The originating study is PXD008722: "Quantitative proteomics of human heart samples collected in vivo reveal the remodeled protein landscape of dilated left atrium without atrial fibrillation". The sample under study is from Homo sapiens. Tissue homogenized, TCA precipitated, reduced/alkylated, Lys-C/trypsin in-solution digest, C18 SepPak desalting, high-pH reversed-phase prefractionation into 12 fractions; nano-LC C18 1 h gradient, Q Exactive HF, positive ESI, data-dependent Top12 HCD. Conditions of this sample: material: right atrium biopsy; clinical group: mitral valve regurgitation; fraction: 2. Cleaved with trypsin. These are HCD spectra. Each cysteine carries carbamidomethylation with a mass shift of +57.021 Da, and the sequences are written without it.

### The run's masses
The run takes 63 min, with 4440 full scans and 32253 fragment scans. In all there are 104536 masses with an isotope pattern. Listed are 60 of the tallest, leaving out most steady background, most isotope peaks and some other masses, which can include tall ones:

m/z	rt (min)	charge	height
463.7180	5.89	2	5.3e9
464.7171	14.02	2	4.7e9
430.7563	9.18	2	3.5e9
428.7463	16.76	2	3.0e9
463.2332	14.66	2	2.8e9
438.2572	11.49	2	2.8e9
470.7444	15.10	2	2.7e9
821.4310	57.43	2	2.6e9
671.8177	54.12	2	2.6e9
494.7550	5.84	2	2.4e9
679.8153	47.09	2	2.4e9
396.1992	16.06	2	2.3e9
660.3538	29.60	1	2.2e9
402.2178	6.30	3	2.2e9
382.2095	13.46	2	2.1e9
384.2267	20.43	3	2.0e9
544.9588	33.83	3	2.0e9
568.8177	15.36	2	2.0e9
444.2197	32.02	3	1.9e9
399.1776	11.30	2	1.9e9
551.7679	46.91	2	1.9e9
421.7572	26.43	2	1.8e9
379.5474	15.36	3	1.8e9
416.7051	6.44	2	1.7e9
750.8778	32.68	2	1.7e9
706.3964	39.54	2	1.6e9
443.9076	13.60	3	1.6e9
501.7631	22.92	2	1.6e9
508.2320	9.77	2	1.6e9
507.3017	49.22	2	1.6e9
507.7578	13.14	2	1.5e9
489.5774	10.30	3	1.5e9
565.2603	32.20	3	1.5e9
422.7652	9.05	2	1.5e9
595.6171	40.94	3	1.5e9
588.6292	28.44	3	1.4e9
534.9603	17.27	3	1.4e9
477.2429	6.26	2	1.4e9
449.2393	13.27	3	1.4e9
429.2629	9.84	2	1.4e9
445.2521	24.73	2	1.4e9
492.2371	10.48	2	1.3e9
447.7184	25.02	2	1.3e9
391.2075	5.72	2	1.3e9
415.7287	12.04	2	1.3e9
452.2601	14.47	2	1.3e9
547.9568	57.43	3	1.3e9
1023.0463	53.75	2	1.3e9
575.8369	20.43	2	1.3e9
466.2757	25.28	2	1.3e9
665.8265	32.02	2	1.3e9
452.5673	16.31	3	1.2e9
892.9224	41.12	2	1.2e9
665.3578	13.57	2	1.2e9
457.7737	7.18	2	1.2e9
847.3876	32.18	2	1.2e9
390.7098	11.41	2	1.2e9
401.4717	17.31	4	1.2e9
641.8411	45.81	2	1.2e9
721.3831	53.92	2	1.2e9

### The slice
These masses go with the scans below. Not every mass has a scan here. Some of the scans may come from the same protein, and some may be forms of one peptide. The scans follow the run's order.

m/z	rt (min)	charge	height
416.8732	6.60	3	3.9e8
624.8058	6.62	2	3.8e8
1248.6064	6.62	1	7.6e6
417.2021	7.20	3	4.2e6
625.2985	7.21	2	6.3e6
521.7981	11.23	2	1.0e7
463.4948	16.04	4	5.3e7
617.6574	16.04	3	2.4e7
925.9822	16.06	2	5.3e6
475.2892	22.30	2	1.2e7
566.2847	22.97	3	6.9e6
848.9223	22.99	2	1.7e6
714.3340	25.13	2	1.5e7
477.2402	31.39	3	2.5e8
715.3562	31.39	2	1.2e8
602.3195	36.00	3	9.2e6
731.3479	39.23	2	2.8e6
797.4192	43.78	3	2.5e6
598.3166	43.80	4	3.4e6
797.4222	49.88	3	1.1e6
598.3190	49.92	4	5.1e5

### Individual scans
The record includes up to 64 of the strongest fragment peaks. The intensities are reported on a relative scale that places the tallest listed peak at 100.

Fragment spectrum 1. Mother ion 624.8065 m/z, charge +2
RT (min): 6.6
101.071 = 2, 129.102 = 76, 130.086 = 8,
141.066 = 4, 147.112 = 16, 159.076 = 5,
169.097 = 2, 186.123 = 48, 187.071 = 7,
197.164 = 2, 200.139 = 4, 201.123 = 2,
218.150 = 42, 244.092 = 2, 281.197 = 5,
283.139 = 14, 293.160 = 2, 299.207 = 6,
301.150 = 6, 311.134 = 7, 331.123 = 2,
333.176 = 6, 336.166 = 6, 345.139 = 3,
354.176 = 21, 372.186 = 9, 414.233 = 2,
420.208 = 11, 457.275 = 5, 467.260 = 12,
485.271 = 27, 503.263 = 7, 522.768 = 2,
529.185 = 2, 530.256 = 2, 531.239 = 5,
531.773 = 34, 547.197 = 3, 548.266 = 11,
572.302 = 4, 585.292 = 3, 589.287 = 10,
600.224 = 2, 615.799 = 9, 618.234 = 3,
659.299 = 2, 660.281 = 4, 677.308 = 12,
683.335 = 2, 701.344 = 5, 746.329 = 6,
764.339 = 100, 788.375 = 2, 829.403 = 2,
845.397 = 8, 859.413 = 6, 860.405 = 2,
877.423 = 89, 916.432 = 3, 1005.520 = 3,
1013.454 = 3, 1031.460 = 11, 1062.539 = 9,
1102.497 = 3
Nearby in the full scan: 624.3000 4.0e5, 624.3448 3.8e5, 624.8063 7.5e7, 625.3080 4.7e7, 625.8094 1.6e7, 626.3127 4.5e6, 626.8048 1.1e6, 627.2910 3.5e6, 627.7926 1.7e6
Peak labels:
- y1, 147.11
- y2, 218.15
- y3, 333.18
- y4, 420.21
- y5, 548.27
- y6, 677.31
- y7, 764.34
- y8, 877.42
- y9, 1005.52
- y9(2+), 503.26
- y10, 1062.54
- y10(2+), 531.77
- y11(2+), 589.29
- b2, 187.07
- b3, 244.09
- b4, 372.19
- b5, 485.27
- b6, 572.30
- b7, 701.34
- b8, 829.40
- b9, 916.43
- b10, 1031.46
- b11, 1102.50
- y1-H2O, 129.10
- y1-NH3, 130.09
- y2-H2O, 200.14
- y2-NH3, 201.12
- y5-H2O, 530.26
- y5-NH3, 531.24
- y6-H2O, 659.30
- y6-NH3, 660.28
- y7-H2O, 746.33
- y8-H2O, 859.41
- y8-NH3, 860.41
- y10-H2O(2+), 522.77
- b4-H2O, 354.18
- b5-H2O, 467.26
- b7-H2O, 683.34
- b10-H2O, 1013.45
- a2, 159.08
- a5, 457.28
- parent-H2O(2+), 615.80
- internal GK, 186.12
- internal GKI, 299.21
- internal DGK, 301.15
- internal QSD, 331.12
- internal SEQ, 345.14
- internal DGKI, 414.23
- imm. Q, 101.07
Potential peptides: {"ADGKISEQSDAK": 0.99}
Source protein: ATP synthase F(1) complex subunit alpha, mitochondrial (ATP5F1A, P25705)

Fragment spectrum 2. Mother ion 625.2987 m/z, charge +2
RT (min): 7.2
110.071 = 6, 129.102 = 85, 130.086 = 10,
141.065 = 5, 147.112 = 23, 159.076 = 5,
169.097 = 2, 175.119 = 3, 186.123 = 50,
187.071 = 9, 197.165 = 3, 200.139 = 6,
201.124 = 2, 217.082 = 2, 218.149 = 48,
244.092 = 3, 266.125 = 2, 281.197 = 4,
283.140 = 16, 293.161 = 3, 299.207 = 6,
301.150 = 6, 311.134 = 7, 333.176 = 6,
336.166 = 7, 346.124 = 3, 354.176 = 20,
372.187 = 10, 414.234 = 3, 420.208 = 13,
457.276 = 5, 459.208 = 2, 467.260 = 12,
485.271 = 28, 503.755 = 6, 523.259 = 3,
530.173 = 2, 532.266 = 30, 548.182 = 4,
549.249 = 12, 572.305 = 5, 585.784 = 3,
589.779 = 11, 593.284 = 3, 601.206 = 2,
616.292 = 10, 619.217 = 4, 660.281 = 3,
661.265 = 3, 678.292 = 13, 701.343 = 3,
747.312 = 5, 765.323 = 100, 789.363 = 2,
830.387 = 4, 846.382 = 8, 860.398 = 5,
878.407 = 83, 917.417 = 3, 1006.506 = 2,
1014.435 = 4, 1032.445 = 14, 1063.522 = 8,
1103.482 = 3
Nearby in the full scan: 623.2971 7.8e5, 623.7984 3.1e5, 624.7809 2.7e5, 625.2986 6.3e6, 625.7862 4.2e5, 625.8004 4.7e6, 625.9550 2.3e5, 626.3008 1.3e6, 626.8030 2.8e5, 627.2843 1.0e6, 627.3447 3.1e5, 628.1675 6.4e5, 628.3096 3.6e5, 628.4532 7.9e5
Compared with scan 1, this peptide measures about 0.98 Da heavier. Shared peaks include that scan's b4, b5, b6, b7, y1, y2, y3 and y4. Moved by the same mass: that scan's b8 to 830.39, b9 to 917.42, b10 to 1032.45, b11 to 1103.48, y5 to 549.25.
Peak labels:
- y1, 147.11
- y2, 218.15
- y3, 333.18
- y4, 420.21
- y5, 549.25
- y6, 678.29
- y7, 765.32
- y8, 878.41
- y9, 1006.51
- y9(2+), 503.76
- y10, 1063.52
- y10(2+), 532.27
- y11(2+), 589.78
- b2, 187.07
- b3, 244.09
- b4, 372.19
- b5, 485.27
- b6, 572.31
- b7, 701.34
- b8, 830.39
- b9, 917.42
- b10, 1032.45
- b11, 1103.48
- y1-H2O, 129.10
- y1-NH3, 130.09
- y2-H2O, 200.14
- y2-NH3, 201.12
- y6-H2O, 660.28
- y6-NH3, 661.27
- y7-H2O, 747.31
- y8-H2O, 860.40
- y10-H2O(2+), 523.26
- b4-H2O, 354.18
- b5-H2O, 467.26
- b10-H2O, 1014.44
- a2, 159.08
- a5, 457.28
- parent-H2O(2+), 616.29
- internal GK, 186.12
- internal SE, 217.08
- internal GKI, 299.21
- internal DGK, 301.15
- internal SEQ(deam), 346.12
- internal DGKI, 414.23
- internal ISEQ(deam), 459.21
Potential peptides: {"ADGKISEQ(deam)SDAK": 0.99}
Source protein: ATP synthase F(1) complex subunit alpha, mitochondrial (ATP5F1A, P25705)

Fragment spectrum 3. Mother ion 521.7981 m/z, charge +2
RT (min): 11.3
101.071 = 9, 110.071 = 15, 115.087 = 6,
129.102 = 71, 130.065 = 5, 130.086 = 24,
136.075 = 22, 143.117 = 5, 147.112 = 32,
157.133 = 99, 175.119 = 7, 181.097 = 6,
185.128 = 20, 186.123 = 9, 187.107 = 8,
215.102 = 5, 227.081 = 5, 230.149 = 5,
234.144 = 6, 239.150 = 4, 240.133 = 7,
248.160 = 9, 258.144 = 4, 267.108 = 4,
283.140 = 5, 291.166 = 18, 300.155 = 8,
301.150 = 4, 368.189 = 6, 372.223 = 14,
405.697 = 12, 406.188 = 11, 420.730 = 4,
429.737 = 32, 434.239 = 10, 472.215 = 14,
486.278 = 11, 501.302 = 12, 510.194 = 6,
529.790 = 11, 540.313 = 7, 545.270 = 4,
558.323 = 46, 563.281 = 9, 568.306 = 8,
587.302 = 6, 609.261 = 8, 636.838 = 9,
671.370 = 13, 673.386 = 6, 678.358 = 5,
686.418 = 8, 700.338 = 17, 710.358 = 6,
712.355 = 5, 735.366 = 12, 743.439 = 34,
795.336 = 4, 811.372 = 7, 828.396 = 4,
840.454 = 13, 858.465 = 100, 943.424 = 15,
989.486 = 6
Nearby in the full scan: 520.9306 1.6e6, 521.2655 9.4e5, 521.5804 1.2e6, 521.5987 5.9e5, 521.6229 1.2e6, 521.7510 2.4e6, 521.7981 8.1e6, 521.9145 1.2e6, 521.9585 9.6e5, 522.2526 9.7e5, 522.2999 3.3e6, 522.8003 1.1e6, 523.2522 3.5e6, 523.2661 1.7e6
Peak labels:
- y1, 147.11
- y2, 234.14
- y3, 291.17
- y5, 501.30
- y6, 558.32
- y7, 686.42
- y8, 743.44
- y8(2+), 372.22
- y9, 858.47
- y9(2+), 429.74
- y10(2+), 486.28
- b2, 185.13
- b3, 300.16
- y1-H2O, 129.10
- y1-NH3, 130.09
- y6-H2O, 540.31
- y9-H2O, 840.45
- y9-H2O(2+), 420.73
- a2, 157.13
- internal GK, 186.12
- internal IGS-H2O, 240.13
- internal IGS, 258.14
- internal DGK, 301.15
Potential peptides: {"AIDGKGPIGSK": 0.99}
Source protein: ATP synthase F(1) complex subunit alpha, mitochondrial (ATP5F1A, P25705)

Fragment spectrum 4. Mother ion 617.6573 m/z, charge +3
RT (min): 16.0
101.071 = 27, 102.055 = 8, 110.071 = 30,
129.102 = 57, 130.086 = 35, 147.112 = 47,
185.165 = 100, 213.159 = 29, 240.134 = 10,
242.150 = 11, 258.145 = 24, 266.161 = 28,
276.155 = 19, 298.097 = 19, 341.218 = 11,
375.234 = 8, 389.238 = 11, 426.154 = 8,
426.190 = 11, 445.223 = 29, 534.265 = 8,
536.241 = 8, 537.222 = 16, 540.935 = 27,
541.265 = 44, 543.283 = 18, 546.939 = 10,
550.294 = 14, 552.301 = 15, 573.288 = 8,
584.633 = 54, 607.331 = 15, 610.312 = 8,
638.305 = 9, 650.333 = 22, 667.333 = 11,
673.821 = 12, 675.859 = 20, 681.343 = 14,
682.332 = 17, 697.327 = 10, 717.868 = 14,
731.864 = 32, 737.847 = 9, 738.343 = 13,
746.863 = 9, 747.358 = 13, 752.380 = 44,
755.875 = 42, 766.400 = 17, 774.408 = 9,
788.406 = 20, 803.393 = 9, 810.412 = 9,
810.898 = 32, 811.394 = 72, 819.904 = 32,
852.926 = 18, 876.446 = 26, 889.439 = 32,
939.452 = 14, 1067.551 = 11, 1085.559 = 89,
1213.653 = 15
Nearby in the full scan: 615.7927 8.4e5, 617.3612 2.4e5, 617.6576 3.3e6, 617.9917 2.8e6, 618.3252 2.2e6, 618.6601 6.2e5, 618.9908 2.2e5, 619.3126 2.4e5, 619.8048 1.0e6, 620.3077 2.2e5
Peak labels:
- y1, 147.11
- y2, 276.16
- y3, 389.24
- y4, 552.30
- y5, 681.34
- y6, 752.38
- y7, 889.44
- y7(2+), 445.22
- y9, 1085.56
- y9(2+), 543.28
- y10, 1213.65
- y10(2+), 607.33
- y11(2+), 675.86
- y12(2+), 755.88
- y13(2+), 819.90
- y13(3+), 546.94
- y14(2+), 876.45
- y14(3+), 584.63
- b2, 213.16
- b3, 341.22
- b5, 638.31
- b6, 766.40
- b9(2+), 550.29
- b11(2+), 650.33
- b12(2+), 731.86
- b13(2+), 788.41
- b14(2+), 852.93
- y1-H2O, 129.10
- y1-NH3, 130.09
- y2-H2O, 258.15
- y9-H2O, 1067.55
- y12-H2O(2+), 746.86
- y12-NH3(2+), 747.36
- y13-H2O(2+), 810.90
- y13-NH3(2+), 811.39
- a2, 185.17
- a5, 610.31
- internal LQ, 242.15
- internal HK, 266.16
- internal CH, 298.10
- internal QCH, 426.15
- internal CHK, 426.19
- internal PVHAE, 534.27
- internal PVHAEY, 697.33
- imm. Q, 101.07
- imm. E, 102.06
- imm. H, 110.07
Potential peptides: {"VLQCHKPVHAEYLEK": 0.99}
Source protein: Diphosphoinositol polyphosphate phosphohydrolase 2 (NUDT4, Q9NZJ9) (or a close relative)

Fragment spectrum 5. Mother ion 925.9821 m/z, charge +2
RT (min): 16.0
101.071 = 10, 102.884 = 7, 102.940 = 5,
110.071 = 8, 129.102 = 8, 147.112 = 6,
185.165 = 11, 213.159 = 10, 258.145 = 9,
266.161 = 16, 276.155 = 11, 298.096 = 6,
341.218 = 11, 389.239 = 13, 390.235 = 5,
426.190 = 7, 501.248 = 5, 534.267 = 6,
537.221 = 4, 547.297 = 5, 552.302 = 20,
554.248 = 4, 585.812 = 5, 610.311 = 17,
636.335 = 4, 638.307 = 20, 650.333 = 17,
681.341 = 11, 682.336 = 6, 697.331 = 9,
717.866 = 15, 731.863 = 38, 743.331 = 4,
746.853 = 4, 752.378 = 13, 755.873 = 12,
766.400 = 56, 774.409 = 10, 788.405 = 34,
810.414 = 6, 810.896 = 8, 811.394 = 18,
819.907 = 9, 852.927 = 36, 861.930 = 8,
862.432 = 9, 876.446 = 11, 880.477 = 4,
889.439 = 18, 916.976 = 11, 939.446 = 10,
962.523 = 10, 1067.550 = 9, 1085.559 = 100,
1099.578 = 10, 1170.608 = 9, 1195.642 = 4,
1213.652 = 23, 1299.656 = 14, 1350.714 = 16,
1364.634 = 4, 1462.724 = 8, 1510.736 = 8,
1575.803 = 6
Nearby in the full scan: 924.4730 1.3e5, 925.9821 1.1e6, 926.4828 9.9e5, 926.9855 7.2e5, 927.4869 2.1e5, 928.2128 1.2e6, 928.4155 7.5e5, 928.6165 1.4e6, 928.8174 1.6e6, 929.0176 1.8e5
Same neutral mass as scan 4, in a different charge state and at about the same time. The peaks in common include scan 4's y5, y6, y7, y9, y10, y12(2+), y13(2+) and y14(2+).
Peak labels:
- y1, 147.11
- y2, 276.16
- y3, 389.24
- y4, 552.30
- y5, 681.34
- y6, 752.38
- y7, 889.44
- y9, 1085.56
- y10, 1213.65
- y11, 1350.71
- y12, 1510.74
- y12(2+), 755.87
- y13(2+), 819.91
- y14(2+), 876.45
- b2, 213.16
- b3, 341.22
- b4, 501.25
- b5, 638.31
- b6, 766.40
- b8, 962.52
- b9, 1099.58
- b10, 1170.61
- b10(2+), 585.81
- b11, 1299.66
- b11(2+), 650.33
- b12, 1462.72
- b12(2+), 731.86
- b13, 1575.80
- b13(2+), 788.41
- b14(2+), 852.93
- y1-H2O, 129.10
- y2-H2O, 258.15
- y9-H2O, 1067.55
- y10-H2O, 1195.64
- y13-H2O(2+), 810.90
- y13-NH3(2+), 811.39
- a2, 185.17
- a5, 610.31
- parent-H2O(2+), 916.98
- internal HK, 266.16
- internal CH, 298.10
- internal CHK, 426.19
- internal PVHAE, 534.27
- internal QCHK, 554.25
- internal PVHAEY, 697.33
- imm. Q, 101.07
- imm. H, 110.07
Potential peptides: {"VLQCHKPVHAEYLEK": 0.99}
Source protein: Diphosphoinositol polyphosphate phosphohydrolase 2 (NUDT4, Q9NZJ9) (or a close relative)

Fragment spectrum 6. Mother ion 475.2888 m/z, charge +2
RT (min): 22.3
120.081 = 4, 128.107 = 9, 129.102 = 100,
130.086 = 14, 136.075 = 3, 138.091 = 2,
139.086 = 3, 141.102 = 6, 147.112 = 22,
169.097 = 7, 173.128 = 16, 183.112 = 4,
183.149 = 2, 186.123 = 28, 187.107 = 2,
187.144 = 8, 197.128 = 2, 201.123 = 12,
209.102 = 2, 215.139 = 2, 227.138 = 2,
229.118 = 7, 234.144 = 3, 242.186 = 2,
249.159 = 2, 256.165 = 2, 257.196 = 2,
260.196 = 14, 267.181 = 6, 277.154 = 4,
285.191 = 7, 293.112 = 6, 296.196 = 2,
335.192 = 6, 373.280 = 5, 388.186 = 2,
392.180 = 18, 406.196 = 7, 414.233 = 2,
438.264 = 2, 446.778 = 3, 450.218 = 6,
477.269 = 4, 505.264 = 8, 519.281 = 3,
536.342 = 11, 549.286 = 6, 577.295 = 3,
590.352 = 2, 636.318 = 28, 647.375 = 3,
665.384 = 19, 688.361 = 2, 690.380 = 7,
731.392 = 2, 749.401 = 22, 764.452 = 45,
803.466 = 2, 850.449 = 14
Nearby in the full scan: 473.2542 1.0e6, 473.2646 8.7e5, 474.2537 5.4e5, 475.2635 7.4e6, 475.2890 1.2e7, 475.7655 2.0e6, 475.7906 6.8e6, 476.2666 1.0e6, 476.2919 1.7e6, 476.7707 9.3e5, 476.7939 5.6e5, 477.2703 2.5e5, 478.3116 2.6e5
Peak labels:
- y1, 147.11
- y2, 260.20
- y3, 373.28
- y4, 536.34
- y5, 665.38
- y6, 764.45
- y7(2+), 446.78
- b2, 186.12
- b3, 285.19
- b4, 414.23
- b5, 577.30
- b6, 690.38
- b7, 803.47
- y1-H2O, 129.10
- y1-NH3, 130.09
- y2-H2O, 242.19
- y5-H2O, 647.38
- y7-NH3(2+), 438.26
- b2-NH3, 169.10
- b3-H2O, 267.18
- a3, 257.20
- internal EYL-H2O, 388.19
- internal VEY, 392.18
- internal EYL, 406.20
- internal VEYL, 505.26
- internal EYLL, 519.28
- imm. Y, 136.08
Potential peptides: {"GKVEYLLK": 0.99}
Source protein: Chromobox protein homolog 1 (CBX1, P83916)
Another precursor seems to contribute: VTISVDTSK (2+, m/z 475.26): b2 201.12, y2 234.14, y3 335.19, y4 450.22, y5 549.29, y6 636.32, y7 749.40, y8 850.45

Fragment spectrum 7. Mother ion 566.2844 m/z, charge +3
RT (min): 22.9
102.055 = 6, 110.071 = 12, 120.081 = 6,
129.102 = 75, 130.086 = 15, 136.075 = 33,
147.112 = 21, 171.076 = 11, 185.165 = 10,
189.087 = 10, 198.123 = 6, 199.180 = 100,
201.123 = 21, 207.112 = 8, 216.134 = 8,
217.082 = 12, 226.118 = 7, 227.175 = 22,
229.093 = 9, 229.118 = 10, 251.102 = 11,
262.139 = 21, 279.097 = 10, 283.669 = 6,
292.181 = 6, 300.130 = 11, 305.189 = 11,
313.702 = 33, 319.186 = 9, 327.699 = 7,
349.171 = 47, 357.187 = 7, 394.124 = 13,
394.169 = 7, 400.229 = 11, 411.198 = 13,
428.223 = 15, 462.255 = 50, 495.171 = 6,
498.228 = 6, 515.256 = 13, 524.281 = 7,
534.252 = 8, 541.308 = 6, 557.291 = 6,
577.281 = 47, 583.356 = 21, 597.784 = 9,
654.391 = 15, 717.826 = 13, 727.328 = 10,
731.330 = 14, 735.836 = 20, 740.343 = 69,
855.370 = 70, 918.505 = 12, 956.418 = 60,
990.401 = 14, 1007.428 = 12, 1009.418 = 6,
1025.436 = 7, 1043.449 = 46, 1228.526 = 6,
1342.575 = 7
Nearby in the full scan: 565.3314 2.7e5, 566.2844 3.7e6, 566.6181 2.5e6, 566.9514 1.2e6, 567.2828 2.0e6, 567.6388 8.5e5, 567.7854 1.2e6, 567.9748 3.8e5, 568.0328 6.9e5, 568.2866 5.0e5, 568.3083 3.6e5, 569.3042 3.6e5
Peak labels:
- y1, 147.11
- y2, 262.14
- y3, 349.17
- y4, 462.26
- y5, 577.28
- y6, 740.34
- y7, 855.37
- y8, 956.42
- y9, 1043.45
- y11, 1228.53
- y12, 1342.58
- y13(2+), 735.84
- b2, 227.18
- b5, 583.36
- b5(2+), 292.18
- b6, 654.39
- b6(2+), 327.70
- y1-H2O, 129.10
- y1-NH3, 130.09
- y9-H2O, 1025.44
- y13-NH3(2+), 727.33
- b5-NH3(2+), 283.67
- b6-NH3(2+), 319.19
- a2, 199.18
- internal ST-H2O, 171.08
- internal ST, 189.09
- internal LS, 201.12
- internal TD, 217.08
- internal NN, 229.09
- internal DL, 229.12
- internal DY-CO, 251.10
- internal DY, 279.10
- internal NNA, 300.13
- internal KNN, 357.19
- internal DYD, 394.12
- internal KNNA, 428.22
- internal TDYD, 495.17
- imm. Y, 136.08
Potential peptides: {"LIKNNASTDYDLSDK": 0.99}
Source protein: Large ribosomal subunit protein uL3 (RPL3, P39023)

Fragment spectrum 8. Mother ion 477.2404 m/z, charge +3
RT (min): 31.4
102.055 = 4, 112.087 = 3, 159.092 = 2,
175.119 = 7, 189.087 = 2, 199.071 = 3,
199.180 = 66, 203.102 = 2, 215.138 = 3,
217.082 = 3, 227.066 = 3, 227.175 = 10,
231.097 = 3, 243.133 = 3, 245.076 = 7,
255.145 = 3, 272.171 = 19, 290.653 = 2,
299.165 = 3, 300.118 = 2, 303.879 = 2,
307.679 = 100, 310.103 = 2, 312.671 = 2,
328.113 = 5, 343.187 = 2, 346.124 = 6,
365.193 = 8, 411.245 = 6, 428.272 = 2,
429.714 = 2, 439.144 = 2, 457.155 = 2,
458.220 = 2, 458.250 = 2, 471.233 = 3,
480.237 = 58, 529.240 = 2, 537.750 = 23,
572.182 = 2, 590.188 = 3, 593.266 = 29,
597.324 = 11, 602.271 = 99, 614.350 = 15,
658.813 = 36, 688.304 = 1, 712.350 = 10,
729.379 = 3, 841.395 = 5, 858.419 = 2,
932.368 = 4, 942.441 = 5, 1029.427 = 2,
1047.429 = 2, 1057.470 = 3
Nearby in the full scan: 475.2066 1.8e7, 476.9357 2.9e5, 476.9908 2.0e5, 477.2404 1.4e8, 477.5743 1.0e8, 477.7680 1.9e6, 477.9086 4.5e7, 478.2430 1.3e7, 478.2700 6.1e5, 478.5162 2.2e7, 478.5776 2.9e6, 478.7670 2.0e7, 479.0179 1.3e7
Peak labels:
- y1, 175.12
- y2, 272.17
- y3, 428.27
- y4, 614.35
- y4(2+), 307.68
- y5, 729.38
- y5(2+), 365.19
- y6, 858.42
- y6(2+), 429.71
- y7(2+), 480.24
- y8(2+), 537.75
- y9(2+), 602.27
- y10(2+), 658.81
- b2, 227.18
- y2-NH3, 255.15
- y3-NH3, 411.25
- y4-NH3, 597.32
- y4-NH3(2+), 299.17
- y5-NH3, 712.35
- y6-NH3, 841.40
- y7-NH3, 942.44
- y8-NH3, 1057.47
- y8-NH3(2+), 529.24
- y9-H2O(2+), 593.27
- a2, 199.18
- parent-H2O(3+), 471.23
- internal DT-CO, 189.09
- internal DT-H2O, 199.07
- internal TE-CO, 203.10
- internal IE-CO, 215.14
- internal DT, 217.08
- internal ED-H2O, 227.07
- internal TE, 231.10
- internal IE, 243.13
- internal ED, 245.08
- internal EDT-H2O, 328.11
- internal WR, 343.19
- internal EDT, 346.12
- imm. E, 102.06
- imm. R-NH3, 112.09
- imm. W, 159.09
Potential peptides: {"LIEDTEDWRPR": 0.99}
Source protein: Isoform 6 of PDZ and LIM domain protein 5 (PDLIM5, Q96HC4-6) (or a close relative)

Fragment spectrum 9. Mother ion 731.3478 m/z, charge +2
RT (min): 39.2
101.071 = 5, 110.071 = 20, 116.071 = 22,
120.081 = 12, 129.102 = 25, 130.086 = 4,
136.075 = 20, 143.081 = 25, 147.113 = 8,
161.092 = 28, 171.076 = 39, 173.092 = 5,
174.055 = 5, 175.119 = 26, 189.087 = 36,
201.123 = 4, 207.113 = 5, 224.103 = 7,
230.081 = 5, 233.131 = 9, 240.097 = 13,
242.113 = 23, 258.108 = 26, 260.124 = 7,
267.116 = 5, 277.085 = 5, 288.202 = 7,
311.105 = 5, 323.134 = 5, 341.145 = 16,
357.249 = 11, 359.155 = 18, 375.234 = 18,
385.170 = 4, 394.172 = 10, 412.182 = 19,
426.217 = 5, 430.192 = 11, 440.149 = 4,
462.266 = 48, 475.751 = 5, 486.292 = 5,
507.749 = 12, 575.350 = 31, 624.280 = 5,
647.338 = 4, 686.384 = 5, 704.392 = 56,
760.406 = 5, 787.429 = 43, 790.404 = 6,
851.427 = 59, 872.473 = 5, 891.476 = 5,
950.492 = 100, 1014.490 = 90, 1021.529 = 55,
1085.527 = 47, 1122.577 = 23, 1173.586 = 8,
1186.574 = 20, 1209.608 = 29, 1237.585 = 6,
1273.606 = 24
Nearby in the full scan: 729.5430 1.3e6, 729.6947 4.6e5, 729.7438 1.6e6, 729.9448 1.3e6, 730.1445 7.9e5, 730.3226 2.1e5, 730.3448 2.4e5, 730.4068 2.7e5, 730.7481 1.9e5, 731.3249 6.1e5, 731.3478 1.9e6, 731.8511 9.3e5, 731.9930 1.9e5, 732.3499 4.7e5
Peak labels:
- y1, 175.12
- y2, 288.20
- y3, 375.23
- y4, 462.27
- y5, 575.35
- y6, 704.39
- y7, 851.43
- y7(2+), 426.22
- y8, 1014.49
- y8(2+), 507.75
- y9, 1085.53
- y10, 1186.57
- y11, 1273.61
- b2, 189.09
- y6-H2O, 686.38
- y7-CH4SO, 787.43
- y8-CH4SO, 950.49
- y8-CH4SO(2+), 475.75
- y9-CH4SO, 1021.53
- y10-CH4SO, 1122.58
- y11-CH4SO, 1209.61
- b2-H2O, 171.08
- b3-H2O, 258.11
- b4-H2O, 359.16
- b5-H2O, 430.19
- a2, 161.09
- internal TA, 173.09
- internal LS, 201.12
- internal STA-H2O, 242.11
- internal STA, 260.12
- internal M(ox)E, 277.09
- internal YM(ox), 311.11
- internal YM(ox)E, 440.15
- imm. Y, 136.08
Potential peptides: {"STSTAYM(ox)ELSSLR": 0.99}
Source protein: Immunoglobulin heavy variable 1-69D (IGHV1-69D, A0A0B4J2H0) (or a close relative)

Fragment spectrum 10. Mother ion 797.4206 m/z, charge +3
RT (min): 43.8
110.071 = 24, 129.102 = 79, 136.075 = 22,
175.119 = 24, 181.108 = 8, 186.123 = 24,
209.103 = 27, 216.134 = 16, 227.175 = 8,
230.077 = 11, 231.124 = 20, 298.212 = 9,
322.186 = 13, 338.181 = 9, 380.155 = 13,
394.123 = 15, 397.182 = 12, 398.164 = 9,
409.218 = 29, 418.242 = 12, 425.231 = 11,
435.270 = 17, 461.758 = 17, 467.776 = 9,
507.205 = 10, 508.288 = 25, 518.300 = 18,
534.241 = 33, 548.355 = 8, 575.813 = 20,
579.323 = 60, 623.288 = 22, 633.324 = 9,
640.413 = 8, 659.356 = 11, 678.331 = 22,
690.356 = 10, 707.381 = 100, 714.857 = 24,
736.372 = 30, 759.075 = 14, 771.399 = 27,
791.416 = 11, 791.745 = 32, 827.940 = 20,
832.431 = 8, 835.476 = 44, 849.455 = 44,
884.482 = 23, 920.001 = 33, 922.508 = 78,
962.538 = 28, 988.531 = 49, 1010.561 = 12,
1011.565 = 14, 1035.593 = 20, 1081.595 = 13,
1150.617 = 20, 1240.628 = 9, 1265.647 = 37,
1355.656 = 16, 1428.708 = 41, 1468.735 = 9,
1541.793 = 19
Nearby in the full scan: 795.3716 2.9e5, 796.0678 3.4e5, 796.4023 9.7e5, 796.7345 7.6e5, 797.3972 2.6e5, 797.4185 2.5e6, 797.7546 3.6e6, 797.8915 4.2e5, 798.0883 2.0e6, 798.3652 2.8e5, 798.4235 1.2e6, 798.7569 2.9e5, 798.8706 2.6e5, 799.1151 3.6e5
Peak labels:
- y1, 175.12
- y2, 338.18
- y3, 409.22
- y4, 508.29
- y5, 579.32
- y6, 707.38
- y7, 835.48
- y7(2+), 418.24
- y8, 922.51
- y8(2+), 461.76
- y9, 1035.59
- y9(2+), 518.30
- y10, 1150.62
- y10(2+), 575.81
- y11, 1265.65
- y11(2+), 633.32
- y12, 1428.71
- y12(2+), 714.86
- y13, 1541.79
- y13(2+), 771.40
- y14(2+), 827.94
- y15(2+), 884.48
- y16(2+), 920.00
- y17(2+), 988.53
- y20(3+), 759.08
- b2, 230.08
- b6, 623.29
- b7, 736.37
- b8, 849.46
- b8(2+), 425.23
- b9, 962.54
- b11, 1240.63
- b12, 1355.66
- b12(2+), 678.33
- b13, 1468.74
- y6-NH3, 690.36
- b4-H2O, 397.18
- b4-NH3, 398.16
- b5-H2O, 534.24
- b8-NH3, 832.43
- parent-H2O(3+), 791.42
- parent-NH3(3+), 791.75
- internal HA-CO, 181.11
- internal GK, 186.12
- internal HA, 209.10
- internal SK, 216.13
- internal LI, 227.18
- internal ALI, 298.21
- internal HAL, 322.19
- internal YDD, 394.12
- internal HALI, 435.27
- internal IYDD, 507.21
- imm. H, 110.07
- imm. Y, 136.08
Potential peptides: {"DNGKHALIIYDDLSKQAVAYR": 0.99}
Source protein: ATP synthase F(1) complex subunit alpha, mitochondrial (ATP5F1A, P25705)

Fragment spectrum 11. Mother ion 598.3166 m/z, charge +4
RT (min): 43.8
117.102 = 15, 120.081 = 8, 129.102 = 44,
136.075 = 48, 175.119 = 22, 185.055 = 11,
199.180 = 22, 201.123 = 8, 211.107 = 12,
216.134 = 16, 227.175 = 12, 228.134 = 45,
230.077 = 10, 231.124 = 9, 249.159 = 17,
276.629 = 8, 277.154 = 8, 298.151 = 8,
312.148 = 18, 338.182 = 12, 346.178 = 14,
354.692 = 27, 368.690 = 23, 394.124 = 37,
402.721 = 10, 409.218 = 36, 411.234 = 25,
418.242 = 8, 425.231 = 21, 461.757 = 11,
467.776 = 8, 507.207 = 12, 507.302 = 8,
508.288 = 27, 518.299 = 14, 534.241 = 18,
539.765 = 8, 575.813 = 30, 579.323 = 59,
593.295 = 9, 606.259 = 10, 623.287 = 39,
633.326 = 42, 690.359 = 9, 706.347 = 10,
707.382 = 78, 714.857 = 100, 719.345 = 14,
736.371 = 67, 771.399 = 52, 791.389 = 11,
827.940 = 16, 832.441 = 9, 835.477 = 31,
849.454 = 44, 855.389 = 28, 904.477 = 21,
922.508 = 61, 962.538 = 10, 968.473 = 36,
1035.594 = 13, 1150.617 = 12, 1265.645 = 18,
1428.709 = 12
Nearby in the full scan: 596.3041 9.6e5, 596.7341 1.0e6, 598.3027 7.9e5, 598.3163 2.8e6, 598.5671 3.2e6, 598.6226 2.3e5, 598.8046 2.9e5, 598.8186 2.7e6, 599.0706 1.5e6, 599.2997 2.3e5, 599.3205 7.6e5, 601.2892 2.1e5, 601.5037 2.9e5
Same neutral mass as scan 10, in a different charge state and at about the same time. The peaks in common include that scan's y10, y10(2+), y11, y11(2+), y12, y12(2+), y13(2+) and y14(2+).
Peak labels:
- y1, 175.12
- y2, 338.18
- y3, 409.22
- y4, 508.29
- y5, 579.32
- y6, 707.38
- y7, 835.48
- y7(2+), 418.24
- y8, 922.51
- y8(2+), 461.76
- y9, 1035.59
- y9(2+), 518.30
- y10, 1150.62
- y10(2+), 575.81
- y11, 1265.65
- y11(2+), 633.33
- y12, 1428.71
- y12(2+), 714.86
- y13(2+), 771.40
- y14(2+), 827.94
- b2, 230.08
- b5(2+), 276.63
- b6, 623.29
- b6(2+), 312.15
- b7, 736.37
- b7(2+), 368.69
- b8, 849.45
- b8(2+), 425.23
- b9, 962.54
- y6-NH3, 690.36
- y12-NH3(2+), 706.35
- b5-H2O, 534.24
- b6-NH3, 606.26
- b7-NH3, 719.35
- internal LI-CO, 199.18
- internal LS, 201.12
- internal SK, 216.13
- internal LI, 227.18
- internal IY-CO, 249.16
- internal IY, 277.15
- internal YDD, 394.12
- internal IYDD, 507.21
- imm. Y, 136.08
Potential peptides: {"DNGKHALIIYDDLSKQAVAYR": 0.99}
Source protein: ATP synthase F(1) complex subunit alpha, mitochondrial (ATP5F1A, P25705)

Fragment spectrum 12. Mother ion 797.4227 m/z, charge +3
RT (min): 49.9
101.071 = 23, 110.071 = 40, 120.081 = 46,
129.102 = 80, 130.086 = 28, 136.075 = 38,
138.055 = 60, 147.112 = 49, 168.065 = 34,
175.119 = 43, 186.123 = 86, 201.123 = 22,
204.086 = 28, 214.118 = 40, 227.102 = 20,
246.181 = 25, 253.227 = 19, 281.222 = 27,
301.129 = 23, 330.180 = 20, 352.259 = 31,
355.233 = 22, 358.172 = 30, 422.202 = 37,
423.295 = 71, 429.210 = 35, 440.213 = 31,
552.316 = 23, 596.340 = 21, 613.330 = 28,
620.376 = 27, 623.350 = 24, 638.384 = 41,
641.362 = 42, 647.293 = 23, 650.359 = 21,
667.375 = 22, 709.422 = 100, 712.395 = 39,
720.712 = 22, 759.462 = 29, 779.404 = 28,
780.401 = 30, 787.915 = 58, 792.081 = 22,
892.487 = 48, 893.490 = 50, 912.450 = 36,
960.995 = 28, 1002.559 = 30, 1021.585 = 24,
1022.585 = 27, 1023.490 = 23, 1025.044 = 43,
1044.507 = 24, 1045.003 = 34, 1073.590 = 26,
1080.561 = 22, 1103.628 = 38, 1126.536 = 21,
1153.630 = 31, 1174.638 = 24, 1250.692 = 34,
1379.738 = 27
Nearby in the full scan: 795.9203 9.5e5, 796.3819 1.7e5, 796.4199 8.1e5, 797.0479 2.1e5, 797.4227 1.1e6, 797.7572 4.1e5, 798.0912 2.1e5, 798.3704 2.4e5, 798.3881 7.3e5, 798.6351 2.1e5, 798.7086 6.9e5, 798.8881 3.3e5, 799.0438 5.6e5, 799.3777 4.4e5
Peak labels:
- y1, 147.11
- y2, 246.18
- y7, 759.46
- y10, 1103.63
- y10(2+), 552.32
- y11, 1250.69
- y12, 1379.74
- y17(2+), 961.00
- y18(2+), 1025.04
- b2, 214.12
- b8, 912.45
- y1-H2O, 129.10
- y1-NH3, 130.09
- y19-NH3(2+), 1080.56
- b7-H2O, 780.40
- a2, 186.12
- internal KND, 358.17
- imm. Q, 101.07
- imm. F, 120.08
Potential peptides: {"NVQKNDVNVEFSEKELSALVK": 0.99}
Source protein: Protein SGT1 homolog (SUGT1, Q9Y2Z0)

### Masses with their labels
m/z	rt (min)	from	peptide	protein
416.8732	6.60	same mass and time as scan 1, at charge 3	ADGKISEQSDAK	ATP5F1A
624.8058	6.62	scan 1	ADGKISEQSDAK	ATP5F1A
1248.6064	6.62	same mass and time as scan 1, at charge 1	ADGKISEQSDAK	ATP5F1A
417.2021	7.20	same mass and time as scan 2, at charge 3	ADGKISEQ(deam)SDAK	ATP5F1A
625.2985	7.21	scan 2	ADGKISEQ(deam)SDAK	ATP5F1A
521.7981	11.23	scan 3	AIDGKGPIGSK	ATP5F1A
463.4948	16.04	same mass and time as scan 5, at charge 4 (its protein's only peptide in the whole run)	VLQCHKPVHAEYLEK	NUDT4 (or a close relative) (rests on one peptide)
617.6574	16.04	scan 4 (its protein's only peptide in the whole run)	VLQCHKPVHAEYLEK	NUDT4 (or a close relative) (rests on one peptide)
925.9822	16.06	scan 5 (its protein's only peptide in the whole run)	VLQCHKPVHAEYLEK	NUDT4 (or a close relative) (rests on one peptide)
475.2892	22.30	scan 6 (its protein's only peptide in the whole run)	GKVEYLLK	CBX1 (rests on one peptide)
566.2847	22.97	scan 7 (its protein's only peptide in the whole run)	LIKNNASTDYDLSDK	RPL3 (rests on one peptide)
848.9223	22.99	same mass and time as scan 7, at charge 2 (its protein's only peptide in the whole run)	LIKNNASTDYDLSDK	RPL3 (rests on one peptide)
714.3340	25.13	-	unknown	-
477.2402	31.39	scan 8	LIEDTEDWRPR	PDLIM5 (or a close relative)
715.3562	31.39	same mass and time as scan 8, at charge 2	LIEDTEDWRPR	PDLIM5 (or a close relative)
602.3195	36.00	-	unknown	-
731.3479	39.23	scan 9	STSTAYM(ox)ELSSLR	IGHV1-69D (or a close relative)
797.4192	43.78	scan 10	DNGKHALIIYDDLSKQAVAYR	ATP5F1A
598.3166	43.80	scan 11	DNGKHALIIYDDLSKQAVAYR	ATP5F1A
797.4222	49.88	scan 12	NVQKNDVNVEFSEKELSALVK	SUGT1
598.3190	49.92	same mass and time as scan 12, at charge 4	NVQKNDVNVEFSEKELSALVK	SUGT1

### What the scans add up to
- Scans 1, 2, 3, 10 and 11: 3 peptides of ATP synthase F(1) complex subunit alpha, mitochondrial (ATP5F1A, P25705). These scans cover residues 157-167, 302-322 and 528-539 of its 553 residues.